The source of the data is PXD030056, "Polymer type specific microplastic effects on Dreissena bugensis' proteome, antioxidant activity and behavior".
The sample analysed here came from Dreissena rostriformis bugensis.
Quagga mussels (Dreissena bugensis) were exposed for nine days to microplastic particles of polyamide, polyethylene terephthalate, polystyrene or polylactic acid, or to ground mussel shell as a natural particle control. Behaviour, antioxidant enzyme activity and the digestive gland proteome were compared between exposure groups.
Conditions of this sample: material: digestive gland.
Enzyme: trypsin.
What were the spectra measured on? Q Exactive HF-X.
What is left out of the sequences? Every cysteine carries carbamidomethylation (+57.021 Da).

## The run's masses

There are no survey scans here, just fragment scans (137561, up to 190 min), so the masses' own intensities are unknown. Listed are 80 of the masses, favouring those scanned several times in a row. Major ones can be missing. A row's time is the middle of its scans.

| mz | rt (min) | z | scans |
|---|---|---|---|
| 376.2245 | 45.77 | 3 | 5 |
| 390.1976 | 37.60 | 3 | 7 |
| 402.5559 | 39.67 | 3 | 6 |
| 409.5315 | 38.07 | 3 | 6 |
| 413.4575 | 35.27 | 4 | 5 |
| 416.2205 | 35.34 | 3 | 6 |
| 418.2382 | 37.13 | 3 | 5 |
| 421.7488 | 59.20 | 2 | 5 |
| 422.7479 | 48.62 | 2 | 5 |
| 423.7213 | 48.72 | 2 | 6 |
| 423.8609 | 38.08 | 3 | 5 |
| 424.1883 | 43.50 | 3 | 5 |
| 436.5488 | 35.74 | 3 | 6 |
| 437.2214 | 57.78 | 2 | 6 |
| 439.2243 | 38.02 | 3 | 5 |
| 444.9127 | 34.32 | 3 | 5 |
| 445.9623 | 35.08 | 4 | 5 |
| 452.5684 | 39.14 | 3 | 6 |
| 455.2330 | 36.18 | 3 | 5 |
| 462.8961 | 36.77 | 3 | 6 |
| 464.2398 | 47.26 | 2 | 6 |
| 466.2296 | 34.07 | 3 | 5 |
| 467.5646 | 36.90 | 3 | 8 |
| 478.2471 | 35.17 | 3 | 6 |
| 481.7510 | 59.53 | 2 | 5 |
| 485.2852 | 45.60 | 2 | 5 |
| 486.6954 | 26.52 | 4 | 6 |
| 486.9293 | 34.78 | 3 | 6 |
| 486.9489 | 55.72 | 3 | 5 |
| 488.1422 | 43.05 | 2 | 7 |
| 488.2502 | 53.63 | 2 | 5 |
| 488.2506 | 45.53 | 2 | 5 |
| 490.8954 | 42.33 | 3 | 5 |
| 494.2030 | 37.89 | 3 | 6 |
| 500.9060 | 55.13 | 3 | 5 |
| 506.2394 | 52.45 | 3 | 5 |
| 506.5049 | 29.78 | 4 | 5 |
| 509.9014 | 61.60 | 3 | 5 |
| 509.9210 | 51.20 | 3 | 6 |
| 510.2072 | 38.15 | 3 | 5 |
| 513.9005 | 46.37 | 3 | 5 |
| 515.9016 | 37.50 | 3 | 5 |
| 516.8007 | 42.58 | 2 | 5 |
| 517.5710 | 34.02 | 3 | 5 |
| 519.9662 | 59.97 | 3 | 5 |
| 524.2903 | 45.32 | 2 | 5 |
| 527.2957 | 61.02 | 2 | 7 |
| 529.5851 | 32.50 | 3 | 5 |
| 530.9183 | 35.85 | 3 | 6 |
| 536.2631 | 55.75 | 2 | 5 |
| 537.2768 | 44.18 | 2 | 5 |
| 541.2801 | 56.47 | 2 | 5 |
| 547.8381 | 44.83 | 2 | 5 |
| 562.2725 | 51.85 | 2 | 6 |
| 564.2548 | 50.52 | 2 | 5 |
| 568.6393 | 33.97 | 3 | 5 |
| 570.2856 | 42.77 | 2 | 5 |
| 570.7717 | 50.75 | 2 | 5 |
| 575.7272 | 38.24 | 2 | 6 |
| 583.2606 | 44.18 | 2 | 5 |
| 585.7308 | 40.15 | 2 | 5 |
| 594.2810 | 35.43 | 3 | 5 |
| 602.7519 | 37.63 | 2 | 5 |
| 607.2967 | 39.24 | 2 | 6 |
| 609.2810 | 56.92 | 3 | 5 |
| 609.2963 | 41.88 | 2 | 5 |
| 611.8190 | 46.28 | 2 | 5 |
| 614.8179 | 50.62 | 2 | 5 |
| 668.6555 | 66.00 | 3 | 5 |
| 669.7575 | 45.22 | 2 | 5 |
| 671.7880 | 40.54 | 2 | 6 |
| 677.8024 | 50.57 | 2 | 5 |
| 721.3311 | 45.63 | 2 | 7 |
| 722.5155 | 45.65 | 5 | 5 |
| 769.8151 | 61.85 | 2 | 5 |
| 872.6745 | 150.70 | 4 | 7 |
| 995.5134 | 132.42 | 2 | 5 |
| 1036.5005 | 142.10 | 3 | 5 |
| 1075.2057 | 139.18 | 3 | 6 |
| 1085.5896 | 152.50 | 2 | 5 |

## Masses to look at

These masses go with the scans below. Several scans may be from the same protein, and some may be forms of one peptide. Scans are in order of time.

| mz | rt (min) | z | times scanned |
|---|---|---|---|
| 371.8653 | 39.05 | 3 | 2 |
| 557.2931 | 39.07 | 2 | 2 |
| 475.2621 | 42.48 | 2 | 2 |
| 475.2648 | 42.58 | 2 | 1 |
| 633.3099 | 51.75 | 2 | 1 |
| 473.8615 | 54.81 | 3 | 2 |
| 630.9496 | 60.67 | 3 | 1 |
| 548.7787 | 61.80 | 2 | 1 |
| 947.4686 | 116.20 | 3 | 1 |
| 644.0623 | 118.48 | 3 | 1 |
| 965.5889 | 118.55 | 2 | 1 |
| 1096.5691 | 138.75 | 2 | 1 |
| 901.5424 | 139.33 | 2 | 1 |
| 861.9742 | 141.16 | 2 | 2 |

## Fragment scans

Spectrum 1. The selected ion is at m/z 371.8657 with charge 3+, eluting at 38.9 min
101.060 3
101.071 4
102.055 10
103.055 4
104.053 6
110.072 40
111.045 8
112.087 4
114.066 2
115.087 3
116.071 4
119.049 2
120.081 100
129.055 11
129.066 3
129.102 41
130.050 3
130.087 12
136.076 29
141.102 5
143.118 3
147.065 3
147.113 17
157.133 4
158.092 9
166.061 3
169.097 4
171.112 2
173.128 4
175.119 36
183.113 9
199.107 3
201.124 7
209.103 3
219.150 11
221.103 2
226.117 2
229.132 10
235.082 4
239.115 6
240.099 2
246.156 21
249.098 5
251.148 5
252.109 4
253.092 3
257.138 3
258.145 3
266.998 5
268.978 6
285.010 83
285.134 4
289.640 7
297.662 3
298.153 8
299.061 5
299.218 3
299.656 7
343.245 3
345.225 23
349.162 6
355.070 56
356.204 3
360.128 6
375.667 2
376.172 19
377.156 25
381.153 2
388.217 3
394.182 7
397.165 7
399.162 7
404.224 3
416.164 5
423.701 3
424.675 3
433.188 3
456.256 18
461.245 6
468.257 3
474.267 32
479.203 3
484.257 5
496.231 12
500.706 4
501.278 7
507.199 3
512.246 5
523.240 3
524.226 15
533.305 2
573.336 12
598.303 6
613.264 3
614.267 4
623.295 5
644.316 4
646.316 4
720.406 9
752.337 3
ID: QQHFVEVAR - 99%
Protein: Ankyrin (DPMN_032705, A0A9D4RI74, Dreissena polymorpha)
Identified fragments: 101.071 a1, 102.055 imm E, 110.072 imm H, 112.087 imm R-NH3, 120.081 imm F, 143.118 int(VA-CO), 158.092 y1-NH3, 171.112 int(VA), 175.119 y1, 229.132 a2, 239.115 b2-H2O, 240.099 b2-NH3, 246.156 y2, 257.138 int(HF-CO), 285.134 int(HF), 345.225 y3, 376.172 b3-H2O, 377.156 b3-NH3, 394.182 b3, 456.256 y4-H2O, 474.267 y4, 484.257 y8-H2O++, 523.240 b4-H2O, 524.226 b4-NH3, 573.336 y5, 623.295 b5-NH3, 720.406 y6, 752.337 b6-NH3

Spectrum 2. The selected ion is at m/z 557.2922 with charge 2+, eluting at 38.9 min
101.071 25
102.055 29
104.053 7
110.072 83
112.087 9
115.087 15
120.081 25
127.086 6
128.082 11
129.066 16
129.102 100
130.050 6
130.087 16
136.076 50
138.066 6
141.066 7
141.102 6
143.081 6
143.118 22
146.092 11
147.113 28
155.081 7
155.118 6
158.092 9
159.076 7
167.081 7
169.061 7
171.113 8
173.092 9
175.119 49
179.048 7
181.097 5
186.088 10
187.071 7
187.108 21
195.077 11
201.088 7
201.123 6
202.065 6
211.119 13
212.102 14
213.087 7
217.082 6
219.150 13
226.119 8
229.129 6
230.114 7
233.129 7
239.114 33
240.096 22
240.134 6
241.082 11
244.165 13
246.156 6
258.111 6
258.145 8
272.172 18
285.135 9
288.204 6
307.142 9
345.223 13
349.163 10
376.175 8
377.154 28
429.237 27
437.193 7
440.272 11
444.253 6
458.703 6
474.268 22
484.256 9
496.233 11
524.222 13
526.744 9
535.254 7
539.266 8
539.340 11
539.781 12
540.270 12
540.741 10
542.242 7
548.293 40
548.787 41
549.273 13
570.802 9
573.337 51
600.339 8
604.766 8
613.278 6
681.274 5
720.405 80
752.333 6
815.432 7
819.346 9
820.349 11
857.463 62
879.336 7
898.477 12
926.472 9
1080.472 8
The same neutral mass as scan 1, at another charge and at about the same time. Shared peaks include scan 1's y1, y2, y3, y4, y5 and y6.
ID: QQHFVEVAR - 99%
Protein: Ankyrin (DPMN_032705, A0A9D4RI74, Dreissena polymorpha)
Identified fragments: 101.071 a1, 102.055 imm E, 110.072 imm H, 112.087 imm R-NH3, 120.081 imm F, 143.118 int(VA-CO), 158.092 y1-NH3, 171.113 int(VA), 175.119 y1, 229.129 a2, 239.114 b2-H2O, 240.096 b2-NH3, 246.156 y2, 285.135 int(HF), 345.223 y3, 376.175 b3-H2O, 377.154 b3-NH3, 429.237 y7++, 474.268 y4, 484.256 y8-H2O++, 524.222 b4-NH3, 548.293 p-H2O++, 548.787 p-NH3++, 573.337 y5, 720.405 y6, 752.333 b6-NH3, 857.463 y7

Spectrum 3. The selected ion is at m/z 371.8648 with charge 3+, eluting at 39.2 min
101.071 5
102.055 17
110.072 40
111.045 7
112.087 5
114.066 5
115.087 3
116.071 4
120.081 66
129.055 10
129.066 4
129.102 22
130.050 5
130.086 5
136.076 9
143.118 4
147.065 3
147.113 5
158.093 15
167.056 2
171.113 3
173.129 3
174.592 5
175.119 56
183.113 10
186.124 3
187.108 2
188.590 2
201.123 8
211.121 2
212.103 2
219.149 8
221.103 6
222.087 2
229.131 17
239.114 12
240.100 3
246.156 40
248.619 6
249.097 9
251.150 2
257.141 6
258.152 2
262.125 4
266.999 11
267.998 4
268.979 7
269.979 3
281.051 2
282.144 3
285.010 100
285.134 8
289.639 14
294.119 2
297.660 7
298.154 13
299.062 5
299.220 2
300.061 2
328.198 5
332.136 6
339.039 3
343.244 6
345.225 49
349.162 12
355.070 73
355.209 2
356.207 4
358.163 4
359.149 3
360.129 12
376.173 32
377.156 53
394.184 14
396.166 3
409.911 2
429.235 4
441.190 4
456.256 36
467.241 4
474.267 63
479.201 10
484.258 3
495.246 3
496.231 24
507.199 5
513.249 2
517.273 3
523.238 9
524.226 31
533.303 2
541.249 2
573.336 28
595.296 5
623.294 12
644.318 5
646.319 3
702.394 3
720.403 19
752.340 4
Same precursor as scan 1 and at about the same time. Shared peaks include scan 1's b3, y1, y2, y3, y4, y5 and y6.
ID: QQHFVEVAR - 99%
Protein: Ankyrin (DPMN_032705, A0A9D4RI74, Dreissena polymorpha)
Identified fragments: 101.071 a1, 102.055 imm E, 110.072 imm H, 112.087 imm R-NH3, 120.081 imm F, 143.118 int(VA-CO), 158.093 y1-NH3, 171.113 int(VA), 175.119 y1, 188.590 b3-H2O++, 229.131 a2, 239.114 b2-H2O, 240.100 b2-NH3, 246.156 y2, 257.141 int(HF-CO), 262.125 b4-H2O++, 285.134 int(HF), 328.198 y3-NH3, 345.225 y3, 376.173 b3-H2O, 377.156 b3-NH3, 394.184 b3, 429.235 y7++, 456.256 y4-H2O, 474.267 y4, 484.258 y8-H2O++, 513.249 int(HFVE), 523.238 b4-H2O, 524.226 b4-NH3, 541.249 b4, 573.336 y5, 623.294 b5-NH3, 702.394 y6-H2O, 720.403 y6, 752.340 b6-NH3

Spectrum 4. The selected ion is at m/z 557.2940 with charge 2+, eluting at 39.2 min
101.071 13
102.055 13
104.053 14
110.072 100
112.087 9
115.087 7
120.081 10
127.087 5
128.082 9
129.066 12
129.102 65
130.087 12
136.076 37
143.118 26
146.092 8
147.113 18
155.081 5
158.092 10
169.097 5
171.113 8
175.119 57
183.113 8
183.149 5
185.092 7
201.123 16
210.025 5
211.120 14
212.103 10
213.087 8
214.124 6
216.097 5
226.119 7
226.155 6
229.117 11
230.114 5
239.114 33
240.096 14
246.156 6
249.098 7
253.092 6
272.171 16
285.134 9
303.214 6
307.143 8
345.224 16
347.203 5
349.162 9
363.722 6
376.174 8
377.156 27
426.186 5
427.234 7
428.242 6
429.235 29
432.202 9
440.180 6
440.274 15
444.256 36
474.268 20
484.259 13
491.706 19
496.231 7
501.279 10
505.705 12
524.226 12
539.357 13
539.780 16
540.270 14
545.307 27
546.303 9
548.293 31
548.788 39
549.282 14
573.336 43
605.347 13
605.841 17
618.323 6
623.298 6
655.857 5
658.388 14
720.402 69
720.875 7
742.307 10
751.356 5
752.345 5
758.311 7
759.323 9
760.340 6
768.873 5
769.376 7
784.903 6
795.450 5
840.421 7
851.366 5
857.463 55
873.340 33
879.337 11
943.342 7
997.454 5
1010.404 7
The same neutral mass as scan 3, in a different charge state and at about the same time. The peaks in common include that scan's y1, y2, y3, y4, y5, y6 and y7++.
ID: QQHFVEVAR - 99%
Protein: Ankyrin (DPMN_032705, A0A9D4RI74, Dreissena polymorpha)
Identified fragments: 101.071 a1, 102.055 imm E, 110.072 imm H, 112.087 imm R-NH3, 120.081 imm F, 143.118 int(VA-CO), 158.092 y1-NH3, 171.113 int(VA), 175.119 y1, 201.123 int(VE-CO), 229.117 int(VE), 239.114 b2-H2O, 240.096 b2-NH3, 246.156 y2, 285.134 int(HF), 345.224 y3, 376.174 b3-H2O, 377.156 b3-NH3, 429.235 y7++, 474.268 y4, 484.259 y8-H2O++, 524.226 b4-NH3, 548.293 p-H2O++, 573.336 y5, 623.298 b5-NH3, 720.402 y6, 751.356 b6-H2O, 857.463 y7

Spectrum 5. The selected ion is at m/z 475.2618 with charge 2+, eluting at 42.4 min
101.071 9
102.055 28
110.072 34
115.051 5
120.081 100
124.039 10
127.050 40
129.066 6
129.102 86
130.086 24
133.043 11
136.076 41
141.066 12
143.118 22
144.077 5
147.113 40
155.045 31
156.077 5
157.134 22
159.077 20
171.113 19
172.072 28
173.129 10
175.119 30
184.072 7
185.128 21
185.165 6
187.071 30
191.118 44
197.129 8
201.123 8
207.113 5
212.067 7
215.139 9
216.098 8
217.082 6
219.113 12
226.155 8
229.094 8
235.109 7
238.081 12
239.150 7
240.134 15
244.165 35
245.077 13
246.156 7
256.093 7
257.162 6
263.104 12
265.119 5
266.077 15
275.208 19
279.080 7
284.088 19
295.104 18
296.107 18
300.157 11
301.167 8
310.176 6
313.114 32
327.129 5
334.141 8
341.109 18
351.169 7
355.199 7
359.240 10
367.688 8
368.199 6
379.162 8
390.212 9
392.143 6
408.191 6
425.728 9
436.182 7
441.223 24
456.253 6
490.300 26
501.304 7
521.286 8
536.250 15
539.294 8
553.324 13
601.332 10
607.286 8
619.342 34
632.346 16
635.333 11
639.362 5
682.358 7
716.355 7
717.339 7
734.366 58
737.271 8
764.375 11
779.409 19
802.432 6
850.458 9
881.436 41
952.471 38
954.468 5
ID: VAFMKEPK - 99%
Protein: Ankyrin (DPMN_032705, A0A9D4RI74, Dreissena polymorpha)
Identified fragments: 102.055 imm E, 120.081 imm F, 129.102 y1-H2O, 130.086 y1-NH3, 143.118 a2, 147.113 y1, 171.113 b2, 226.155 y2-H2O, 244.165 y2, 355.199 y3-H2O, 390.212 y6++, 425.728 y7++, 501.304 y4, 632.346 y5, 779.409 y6, 850.458 y7

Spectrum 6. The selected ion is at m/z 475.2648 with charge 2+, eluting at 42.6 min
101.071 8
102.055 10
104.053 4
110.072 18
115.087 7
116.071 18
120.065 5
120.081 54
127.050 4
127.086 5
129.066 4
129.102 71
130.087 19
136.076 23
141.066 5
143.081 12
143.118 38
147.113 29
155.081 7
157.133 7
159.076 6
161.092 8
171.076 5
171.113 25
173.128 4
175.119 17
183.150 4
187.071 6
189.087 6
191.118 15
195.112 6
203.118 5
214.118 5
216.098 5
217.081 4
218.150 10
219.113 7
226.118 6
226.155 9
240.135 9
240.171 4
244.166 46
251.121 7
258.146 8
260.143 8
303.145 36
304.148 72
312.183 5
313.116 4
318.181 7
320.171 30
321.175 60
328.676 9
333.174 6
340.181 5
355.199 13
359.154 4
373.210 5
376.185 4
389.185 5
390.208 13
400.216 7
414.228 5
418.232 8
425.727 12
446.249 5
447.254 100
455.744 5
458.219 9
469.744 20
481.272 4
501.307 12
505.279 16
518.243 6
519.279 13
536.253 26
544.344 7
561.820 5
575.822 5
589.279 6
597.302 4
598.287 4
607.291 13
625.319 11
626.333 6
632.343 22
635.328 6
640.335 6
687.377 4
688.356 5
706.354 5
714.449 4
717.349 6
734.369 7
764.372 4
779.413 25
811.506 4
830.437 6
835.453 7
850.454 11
Same precursor as scan 5 and at about the same time. Shared peaks include that scan's y1, y2, y4, y5, y6, y6++, y7 and y7++.
ID: VAFMKEPK - 99%
Protein: Ankyrin (DPMN_032705, A0A9D4RI74, Dreissena polymorpha)
Identified fragments: 102.055 imm E, 104.053 imm M, 120.081 imm F, 129.102 y1-H2O, 130.087 y1-NH3, 143.118 a2, 147.113 y1, 171.113 b2, 226.155 y2-H2O, 244.166 y2, 318.181 b3, 355.199 y3-H2O, 373.210 y3, 389.185 int(MKE), 390.208 y6++, 425.727 y7++, 501.307 y4, 536.253 int(FMKE), 632.343 y5, 688.356 b6-H2O, 706.354 b6, 779.413 y6, 850.454 y7

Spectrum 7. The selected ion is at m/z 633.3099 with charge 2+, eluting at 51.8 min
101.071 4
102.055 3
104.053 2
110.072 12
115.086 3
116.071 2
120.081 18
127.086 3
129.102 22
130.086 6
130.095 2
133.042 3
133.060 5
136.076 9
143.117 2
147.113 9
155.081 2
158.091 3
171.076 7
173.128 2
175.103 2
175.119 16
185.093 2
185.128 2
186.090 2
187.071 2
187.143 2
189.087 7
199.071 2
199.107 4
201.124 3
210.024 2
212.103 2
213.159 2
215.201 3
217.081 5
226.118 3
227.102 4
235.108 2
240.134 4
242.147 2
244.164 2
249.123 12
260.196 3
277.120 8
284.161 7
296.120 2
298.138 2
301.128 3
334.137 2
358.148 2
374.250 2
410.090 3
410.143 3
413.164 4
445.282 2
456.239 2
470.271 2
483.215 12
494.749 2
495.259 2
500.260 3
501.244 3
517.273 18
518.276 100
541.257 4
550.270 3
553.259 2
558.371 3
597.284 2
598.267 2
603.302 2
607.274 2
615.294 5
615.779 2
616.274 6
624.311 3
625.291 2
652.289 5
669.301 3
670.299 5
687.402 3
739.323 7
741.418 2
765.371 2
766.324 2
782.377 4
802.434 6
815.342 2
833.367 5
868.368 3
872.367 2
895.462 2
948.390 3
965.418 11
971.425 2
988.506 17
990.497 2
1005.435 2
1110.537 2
ID: FEGEDELAAKR as its M+1 isotope - 99%
Protein: Ankyrin (DPMN_032705, A0A9D4RI74, Dreissena polymorpha)
Identified fragments: 102.055 imm E, 120.081 imm F, 158.091 y1-NH3, 175.119 y1, 249.123 a2, 277.120 b2, 334.137 b3, 374.250 y3, 445.282 y4, 494.749 y9++, 550.270 y10-H2O++, 558.371 y5, 624.311 p-NH3++, 687.402 y6, 802.434 y7, 988.506 y9

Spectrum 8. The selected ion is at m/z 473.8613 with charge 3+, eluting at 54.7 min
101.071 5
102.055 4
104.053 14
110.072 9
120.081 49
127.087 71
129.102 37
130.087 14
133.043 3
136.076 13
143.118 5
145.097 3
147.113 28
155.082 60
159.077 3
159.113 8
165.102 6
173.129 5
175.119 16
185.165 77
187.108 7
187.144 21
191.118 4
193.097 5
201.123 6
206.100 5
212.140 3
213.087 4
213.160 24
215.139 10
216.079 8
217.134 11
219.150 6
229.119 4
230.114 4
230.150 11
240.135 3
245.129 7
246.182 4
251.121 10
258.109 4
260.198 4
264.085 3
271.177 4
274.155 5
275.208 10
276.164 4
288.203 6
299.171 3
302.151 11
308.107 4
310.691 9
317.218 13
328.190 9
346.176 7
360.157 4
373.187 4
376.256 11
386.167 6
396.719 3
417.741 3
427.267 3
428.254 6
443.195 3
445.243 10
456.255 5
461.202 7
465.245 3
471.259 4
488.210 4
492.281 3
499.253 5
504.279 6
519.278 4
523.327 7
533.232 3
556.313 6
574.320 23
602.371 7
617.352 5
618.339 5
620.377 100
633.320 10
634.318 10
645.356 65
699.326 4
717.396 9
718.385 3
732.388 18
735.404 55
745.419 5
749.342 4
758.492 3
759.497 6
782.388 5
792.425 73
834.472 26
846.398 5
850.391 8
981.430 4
ID: MFCMTDDRTDK - 90%
Protein: Ankyrin (DPMN_032705, A0A9D4RI74, Dreissena polymorpha)
Identified fragments: 104.053 imm M, 120.081 imm F, 129.102 y1-H2O, 130.087 y1-NH3, 133.043 imm C(cam), 147.113 y1, 251.121 a2, 634.318 y5, 749.342 y6, 850.391 y7, 981.430 y8
Likely interfering peptide: IVDPFTKK/2 at m/z 474.28, with 213.160 b2, 275.208 y2, 376.256 y3, 523.327 y4, 620.377 y5, 735.404 y6, 834.472 y7

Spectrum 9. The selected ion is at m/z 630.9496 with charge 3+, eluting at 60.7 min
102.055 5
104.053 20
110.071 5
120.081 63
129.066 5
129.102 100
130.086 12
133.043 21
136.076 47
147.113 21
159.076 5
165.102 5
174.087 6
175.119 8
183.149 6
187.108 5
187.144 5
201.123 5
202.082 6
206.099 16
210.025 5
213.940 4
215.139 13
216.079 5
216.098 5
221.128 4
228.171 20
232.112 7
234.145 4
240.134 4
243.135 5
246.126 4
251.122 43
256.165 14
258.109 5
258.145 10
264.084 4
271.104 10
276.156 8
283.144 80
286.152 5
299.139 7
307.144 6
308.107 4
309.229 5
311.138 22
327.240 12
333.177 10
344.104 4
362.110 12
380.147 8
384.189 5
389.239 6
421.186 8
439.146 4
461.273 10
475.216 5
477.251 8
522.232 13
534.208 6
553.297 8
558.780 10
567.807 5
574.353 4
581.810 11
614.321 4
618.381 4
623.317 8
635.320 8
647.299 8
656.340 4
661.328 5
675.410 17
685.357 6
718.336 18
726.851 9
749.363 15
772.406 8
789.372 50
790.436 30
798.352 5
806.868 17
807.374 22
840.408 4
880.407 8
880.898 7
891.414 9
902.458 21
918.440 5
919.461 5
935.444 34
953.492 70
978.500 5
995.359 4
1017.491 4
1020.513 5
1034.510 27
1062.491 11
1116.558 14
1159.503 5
ID: MFCMTDDRTDKTLEK - 99%
Protein: Ankyrin (DPMN_032705, A0A9D4RI74, Dreissena polymorpha)
Identified fragments: 102.055 imm E, 104.053 imm M, 120.081 imm F, 129.102 y1-H2O, 130.086 y1-NH3, 133.043 imm C(cam), 147.113 y1, 251.122 a2, 258.145 y2-H2O, 276.156 y2, 389.239 y3, 439.146 b3, 553.297 y9++, 618.381 y5, 661.328 y11++, 718.336 y12-NH3++, 726.851 y12++, 798.352 y13-NH3++, 806.868 y13++, 807.374 y13++ isotope, 880.407 y14++

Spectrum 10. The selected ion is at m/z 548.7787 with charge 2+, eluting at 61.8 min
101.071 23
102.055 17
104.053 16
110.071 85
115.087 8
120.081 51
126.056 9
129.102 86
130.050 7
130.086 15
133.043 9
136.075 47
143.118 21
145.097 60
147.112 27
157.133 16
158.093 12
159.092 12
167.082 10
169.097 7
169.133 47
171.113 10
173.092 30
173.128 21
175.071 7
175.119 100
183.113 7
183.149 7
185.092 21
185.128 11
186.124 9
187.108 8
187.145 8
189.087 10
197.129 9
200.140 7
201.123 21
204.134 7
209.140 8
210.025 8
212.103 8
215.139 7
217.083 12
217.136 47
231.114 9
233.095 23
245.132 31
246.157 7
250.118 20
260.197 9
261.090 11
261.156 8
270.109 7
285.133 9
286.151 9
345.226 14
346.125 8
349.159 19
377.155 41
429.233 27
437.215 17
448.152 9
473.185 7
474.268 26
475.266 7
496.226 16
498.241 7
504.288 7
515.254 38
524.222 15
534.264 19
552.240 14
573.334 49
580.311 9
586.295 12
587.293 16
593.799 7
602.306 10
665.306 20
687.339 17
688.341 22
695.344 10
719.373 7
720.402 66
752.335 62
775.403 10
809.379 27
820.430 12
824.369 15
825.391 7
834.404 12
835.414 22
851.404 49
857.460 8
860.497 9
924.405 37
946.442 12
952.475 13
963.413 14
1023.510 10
Compared with scan 2, this peptide measures about 17.03 Da lighter. Shared peaks include scan 2's y1, y2, y3, y4, y5, y6, y7 and y7++.
ID: (pyro)-QQHFVEVAR - 99%
Protein: Ankyrin (DPMN_032705, A0A9D4RI74, Dreissena polymorpha)
Identified fragments: 101.071 imm Q, 102.055 imm E, 110.071 imm H, 120.081 imm F, 158.093 y1-NH3, 175.119 y1, 212.103 a2, 246.157 y2, 345.226 y3, 349.159 a3, 377.155 b3, 429.233 y7++, 474.268 y4, 496.226 a4, 524.222 b4, 573.334 y5, 720.402 y6, 752.335 b6, 851.404 b7, 857.460 y7

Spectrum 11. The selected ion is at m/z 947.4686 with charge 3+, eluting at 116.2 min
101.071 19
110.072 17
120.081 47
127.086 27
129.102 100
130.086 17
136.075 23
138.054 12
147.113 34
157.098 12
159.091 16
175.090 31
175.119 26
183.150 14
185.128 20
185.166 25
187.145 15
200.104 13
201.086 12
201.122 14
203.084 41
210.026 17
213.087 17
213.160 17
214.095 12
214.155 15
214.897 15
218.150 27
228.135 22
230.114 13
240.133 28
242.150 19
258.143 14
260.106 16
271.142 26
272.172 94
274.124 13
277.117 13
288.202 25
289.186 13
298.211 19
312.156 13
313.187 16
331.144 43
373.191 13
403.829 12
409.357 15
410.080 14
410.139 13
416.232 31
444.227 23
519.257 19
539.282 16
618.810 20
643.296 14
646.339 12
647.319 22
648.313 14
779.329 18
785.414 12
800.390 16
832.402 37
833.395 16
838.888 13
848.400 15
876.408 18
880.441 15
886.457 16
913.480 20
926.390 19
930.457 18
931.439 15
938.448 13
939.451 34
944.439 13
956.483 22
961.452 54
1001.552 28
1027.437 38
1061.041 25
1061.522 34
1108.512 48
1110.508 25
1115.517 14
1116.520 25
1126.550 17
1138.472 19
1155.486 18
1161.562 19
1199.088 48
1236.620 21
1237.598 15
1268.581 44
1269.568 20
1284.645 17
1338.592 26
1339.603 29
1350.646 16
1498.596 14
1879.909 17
ID: AMAGIFEGGKPVAS(fo)M(ox)LKFEGEDELAAK - 45%; else AMAGIFEGGK(fo)PVASM(ox)LKFEGEDELAAK - 35%
The peaks do not settle the modification site.
Protein: Ankyrin (DPMN_032705, A0A9D4RI74, Dreissena polymorpha), if the peptide is right
Identified fragments, assuming the first: 120.081 imm F, 129.102 y1-H2O, 130.086 y1-NH3, 147.113 y1, 175.090 a2, 201.122 y2-NH3, 203.084 b2, 218.150 y2, 242.150 int(AGI), 260.106 int(MAG), 274.124 b3, 289.186 y3, 331.144 b4, 373.191 int(MAGI), 416.232 a5, 444.227 b5, 618.810 y11++, 646.339 y6, 832.402 y8, 833.395 y15-NH3++, 931.439 y17-NH3++, 961.452 y9, 1061.041 y20++, 1108.512 y10, 1199.088 y22++, 1236.620 y11

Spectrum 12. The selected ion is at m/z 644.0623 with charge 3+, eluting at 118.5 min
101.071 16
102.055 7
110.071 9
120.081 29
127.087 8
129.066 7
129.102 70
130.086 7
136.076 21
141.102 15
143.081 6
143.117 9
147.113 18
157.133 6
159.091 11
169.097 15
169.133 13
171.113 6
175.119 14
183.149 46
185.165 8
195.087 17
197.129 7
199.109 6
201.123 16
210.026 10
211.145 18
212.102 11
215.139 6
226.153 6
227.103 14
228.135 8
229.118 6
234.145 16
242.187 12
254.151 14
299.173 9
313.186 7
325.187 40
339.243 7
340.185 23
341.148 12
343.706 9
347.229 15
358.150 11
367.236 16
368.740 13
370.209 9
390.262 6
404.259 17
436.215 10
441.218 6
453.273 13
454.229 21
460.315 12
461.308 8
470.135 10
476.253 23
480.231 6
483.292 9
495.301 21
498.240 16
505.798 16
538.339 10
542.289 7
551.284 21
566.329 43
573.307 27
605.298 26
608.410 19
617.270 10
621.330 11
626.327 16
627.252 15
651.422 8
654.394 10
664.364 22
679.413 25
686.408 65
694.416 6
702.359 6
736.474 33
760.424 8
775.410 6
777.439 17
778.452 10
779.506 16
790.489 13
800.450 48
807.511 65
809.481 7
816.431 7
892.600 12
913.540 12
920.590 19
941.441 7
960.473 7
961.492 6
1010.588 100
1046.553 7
ID: not identified

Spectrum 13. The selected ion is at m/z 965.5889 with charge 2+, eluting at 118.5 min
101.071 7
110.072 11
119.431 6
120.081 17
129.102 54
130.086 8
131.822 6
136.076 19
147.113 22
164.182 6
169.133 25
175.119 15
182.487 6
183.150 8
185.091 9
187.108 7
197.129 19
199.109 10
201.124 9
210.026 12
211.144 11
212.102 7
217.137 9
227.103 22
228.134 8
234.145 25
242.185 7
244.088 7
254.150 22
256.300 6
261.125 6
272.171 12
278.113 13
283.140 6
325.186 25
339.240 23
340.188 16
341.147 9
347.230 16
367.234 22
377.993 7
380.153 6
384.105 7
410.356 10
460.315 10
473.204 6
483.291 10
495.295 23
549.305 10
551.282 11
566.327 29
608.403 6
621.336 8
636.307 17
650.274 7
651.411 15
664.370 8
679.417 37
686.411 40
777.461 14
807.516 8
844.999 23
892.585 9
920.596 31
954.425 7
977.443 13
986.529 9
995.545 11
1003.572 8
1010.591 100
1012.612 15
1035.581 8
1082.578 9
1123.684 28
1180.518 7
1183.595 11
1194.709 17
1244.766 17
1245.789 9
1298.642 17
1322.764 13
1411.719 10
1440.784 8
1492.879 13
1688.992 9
ID: not identified

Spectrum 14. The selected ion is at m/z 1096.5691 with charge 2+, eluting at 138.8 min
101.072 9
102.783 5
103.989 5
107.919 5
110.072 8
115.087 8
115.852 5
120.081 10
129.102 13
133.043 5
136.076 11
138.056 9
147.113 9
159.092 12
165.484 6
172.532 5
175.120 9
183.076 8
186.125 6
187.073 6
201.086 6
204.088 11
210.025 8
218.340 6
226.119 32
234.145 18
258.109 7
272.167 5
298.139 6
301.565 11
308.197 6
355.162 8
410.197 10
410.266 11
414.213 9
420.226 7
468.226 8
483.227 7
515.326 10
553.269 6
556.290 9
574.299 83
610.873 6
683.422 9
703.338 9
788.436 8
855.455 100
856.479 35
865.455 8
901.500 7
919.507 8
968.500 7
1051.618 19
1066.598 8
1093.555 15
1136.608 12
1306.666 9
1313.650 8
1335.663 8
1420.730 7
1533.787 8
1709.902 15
ID: GEAPQPPICNLNITLPGWSK - 90%
Protein: Ankyrin (DPMN_032705, A0A9D4RI74, Dreissena polymorpha)
Identified fragments: 101.072 imm Q, 129.102 y1-H2O, 133.043 imm C(cam), 147.113 y1, 159.092 imm W, 187.073 b2, 234.145 y2, 258.109 b3, 298.139 int(EAP), 308.197 int(PPI), 355.162 b4, 420.226 y3, 468.226 int(PPIC), 483.227 b5, 556.290 y5-H2O, 574.299 y5, 788.436 y7, 855.455 y15++, 901.500 y8, 1709.902 y15

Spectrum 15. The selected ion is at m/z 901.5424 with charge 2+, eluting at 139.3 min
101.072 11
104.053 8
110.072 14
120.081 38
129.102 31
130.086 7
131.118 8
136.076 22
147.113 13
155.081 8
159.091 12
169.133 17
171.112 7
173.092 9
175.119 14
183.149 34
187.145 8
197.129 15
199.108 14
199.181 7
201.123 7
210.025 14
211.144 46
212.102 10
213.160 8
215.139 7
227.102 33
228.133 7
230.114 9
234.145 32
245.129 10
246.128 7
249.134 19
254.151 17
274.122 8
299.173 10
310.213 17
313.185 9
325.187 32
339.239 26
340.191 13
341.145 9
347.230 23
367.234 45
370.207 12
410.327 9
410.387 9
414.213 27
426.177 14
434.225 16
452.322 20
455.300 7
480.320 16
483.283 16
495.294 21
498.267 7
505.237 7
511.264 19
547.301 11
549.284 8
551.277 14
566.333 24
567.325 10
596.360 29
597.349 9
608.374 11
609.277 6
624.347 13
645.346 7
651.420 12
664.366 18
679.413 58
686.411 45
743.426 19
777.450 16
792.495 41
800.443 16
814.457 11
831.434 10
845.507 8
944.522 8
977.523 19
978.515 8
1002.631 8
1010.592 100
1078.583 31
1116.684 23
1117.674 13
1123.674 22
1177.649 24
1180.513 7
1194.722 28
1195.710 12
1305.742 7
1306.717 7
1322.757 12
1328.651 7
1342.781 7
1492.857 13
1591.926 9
ID: no peptide assigned

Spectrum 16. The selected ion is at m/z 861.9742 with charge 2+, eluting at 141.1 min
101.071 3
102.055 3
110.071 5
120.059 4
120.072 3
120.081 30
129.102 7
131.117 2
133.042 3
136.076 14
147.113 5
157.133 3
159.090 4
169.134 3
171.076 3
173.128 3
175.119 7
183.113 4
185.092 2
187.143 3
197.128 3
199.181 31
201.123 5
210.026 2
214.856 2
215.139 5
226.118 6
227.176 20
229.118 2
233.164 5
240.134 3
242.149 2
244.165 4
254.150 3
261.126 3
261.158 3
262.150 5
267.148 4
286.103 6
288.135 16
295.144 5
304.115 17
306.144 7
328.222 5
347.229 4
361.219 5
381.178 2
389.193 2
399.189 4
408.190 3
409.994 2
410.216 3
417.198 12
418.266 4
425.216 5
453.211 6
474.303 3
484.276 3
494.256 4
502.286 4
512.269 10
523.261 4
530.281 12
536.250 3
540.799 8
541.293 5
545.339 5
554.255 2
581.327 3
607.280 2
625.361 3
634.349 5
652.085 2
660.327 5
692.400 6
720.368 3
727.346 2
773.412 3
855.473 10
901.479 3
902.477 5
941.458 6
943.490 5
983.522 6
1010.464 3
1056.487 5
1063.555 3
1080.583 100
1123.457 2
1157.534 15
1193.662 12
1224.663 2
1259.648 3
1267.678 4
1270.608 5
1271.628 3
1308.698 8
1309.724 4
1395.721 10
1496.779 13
ID: ILTSDLPQYFAIVSR - 99%
Protein: Ankyrin (DPMN_032705, A0A9D4RI74, Dreissena polymorpha)
Identified fragments: 101.071 imm Q, 120.081 imm F, 136.076 imm Y, 175.119 y1, 187.143 int(LT-CO), 197.128 int(LT-H2O), 199.181 a2, 201.123 int(DL-CO), 215.139 int(LT), 226.118 int(PQ), 227.176 b2, 229.118 int(DL), 262.150 y2, 286.103 int(TSD-H2O), 304.115 int(TSD), 328.222 b3, 361.219 y3, 417.198 int(LTSD), 474.303 y4, 502.286 a5, 512.269 b5-H2O, 530.281 b5, 536.250 int(PQYF), 540.799 y9++, 545.339 y5, 625.361 b6-H2O, 692.400 y6, 720.368 int(PQYFAI), 855.473 y7, 983.522 y8, 1063.555 y9-NH3, 1080.583 y9, 1193.662 y10, 1308.698 y11, 1395.721 y12, 1496.779 y13

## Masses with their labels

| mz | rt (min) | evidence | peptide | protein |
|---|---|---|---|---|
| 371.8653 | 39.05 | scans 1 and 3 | QQHFVEVAR | Ankyrin (A0A9D4RI74) |
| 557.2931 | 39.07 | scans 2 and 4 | QQHFVEVAR | Ankyrin (A0A9D4RI74) |
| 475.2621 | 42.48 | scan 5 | VAFMKEPK | Ankyrin (A0A9D4RI74) |
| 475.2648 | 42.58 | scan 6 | VAFMKEPK | Ankyrin (A0A9D4RI74) |
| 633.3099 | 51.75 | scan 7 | FEGEDELAAKR as its M+1 isotope | Ankyrin (A0A9D4RI74) |
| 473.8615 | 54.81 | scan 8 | MFCMTDDRTDK | Ankyrin (A0A9D4RI74) |
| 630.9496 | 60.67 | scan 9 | MFCMTDDRTDKTLEK | Ankyrin (A0A9D4RI74) |
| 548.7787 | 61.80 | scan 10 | (pyro)-QQHFVEVAR | Ankyrin (A0A9D4RI74) |
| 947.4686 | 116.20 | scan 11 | AMAGIFEGGKPVAS(fo)M(ox)LKFEGEDELAAK (only a guess) | Ankyrin (A0A9D4RI74), if the peptide is right |
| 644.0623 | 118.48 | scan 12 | unknown | - |
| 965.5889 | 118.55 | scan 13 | unknown | - |
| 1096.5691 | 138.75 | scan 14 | GEAPQPPICNLNITLPGWSK | Ankyrin (A0A9D4RI74) |
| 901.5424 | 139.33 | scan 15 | unknown | - |
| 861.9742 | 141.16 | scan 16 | ILTSDLPQYFAIVSR | Ankyrin (A0A9D4RI74) |

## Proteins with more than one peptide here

- Scans 1, 2, 3, 4, 5, 6, 7, 8, 9, 10, 14 and 16: 7 peptides of Ankyrin (DPMN_032705, A0A9D4RI74, Dreissena polymorpha). These scans cover residues 144-154, 158-172, 362-385, 444-451 and 455-474 of its 1336 residues. Scan 11 may belong here too.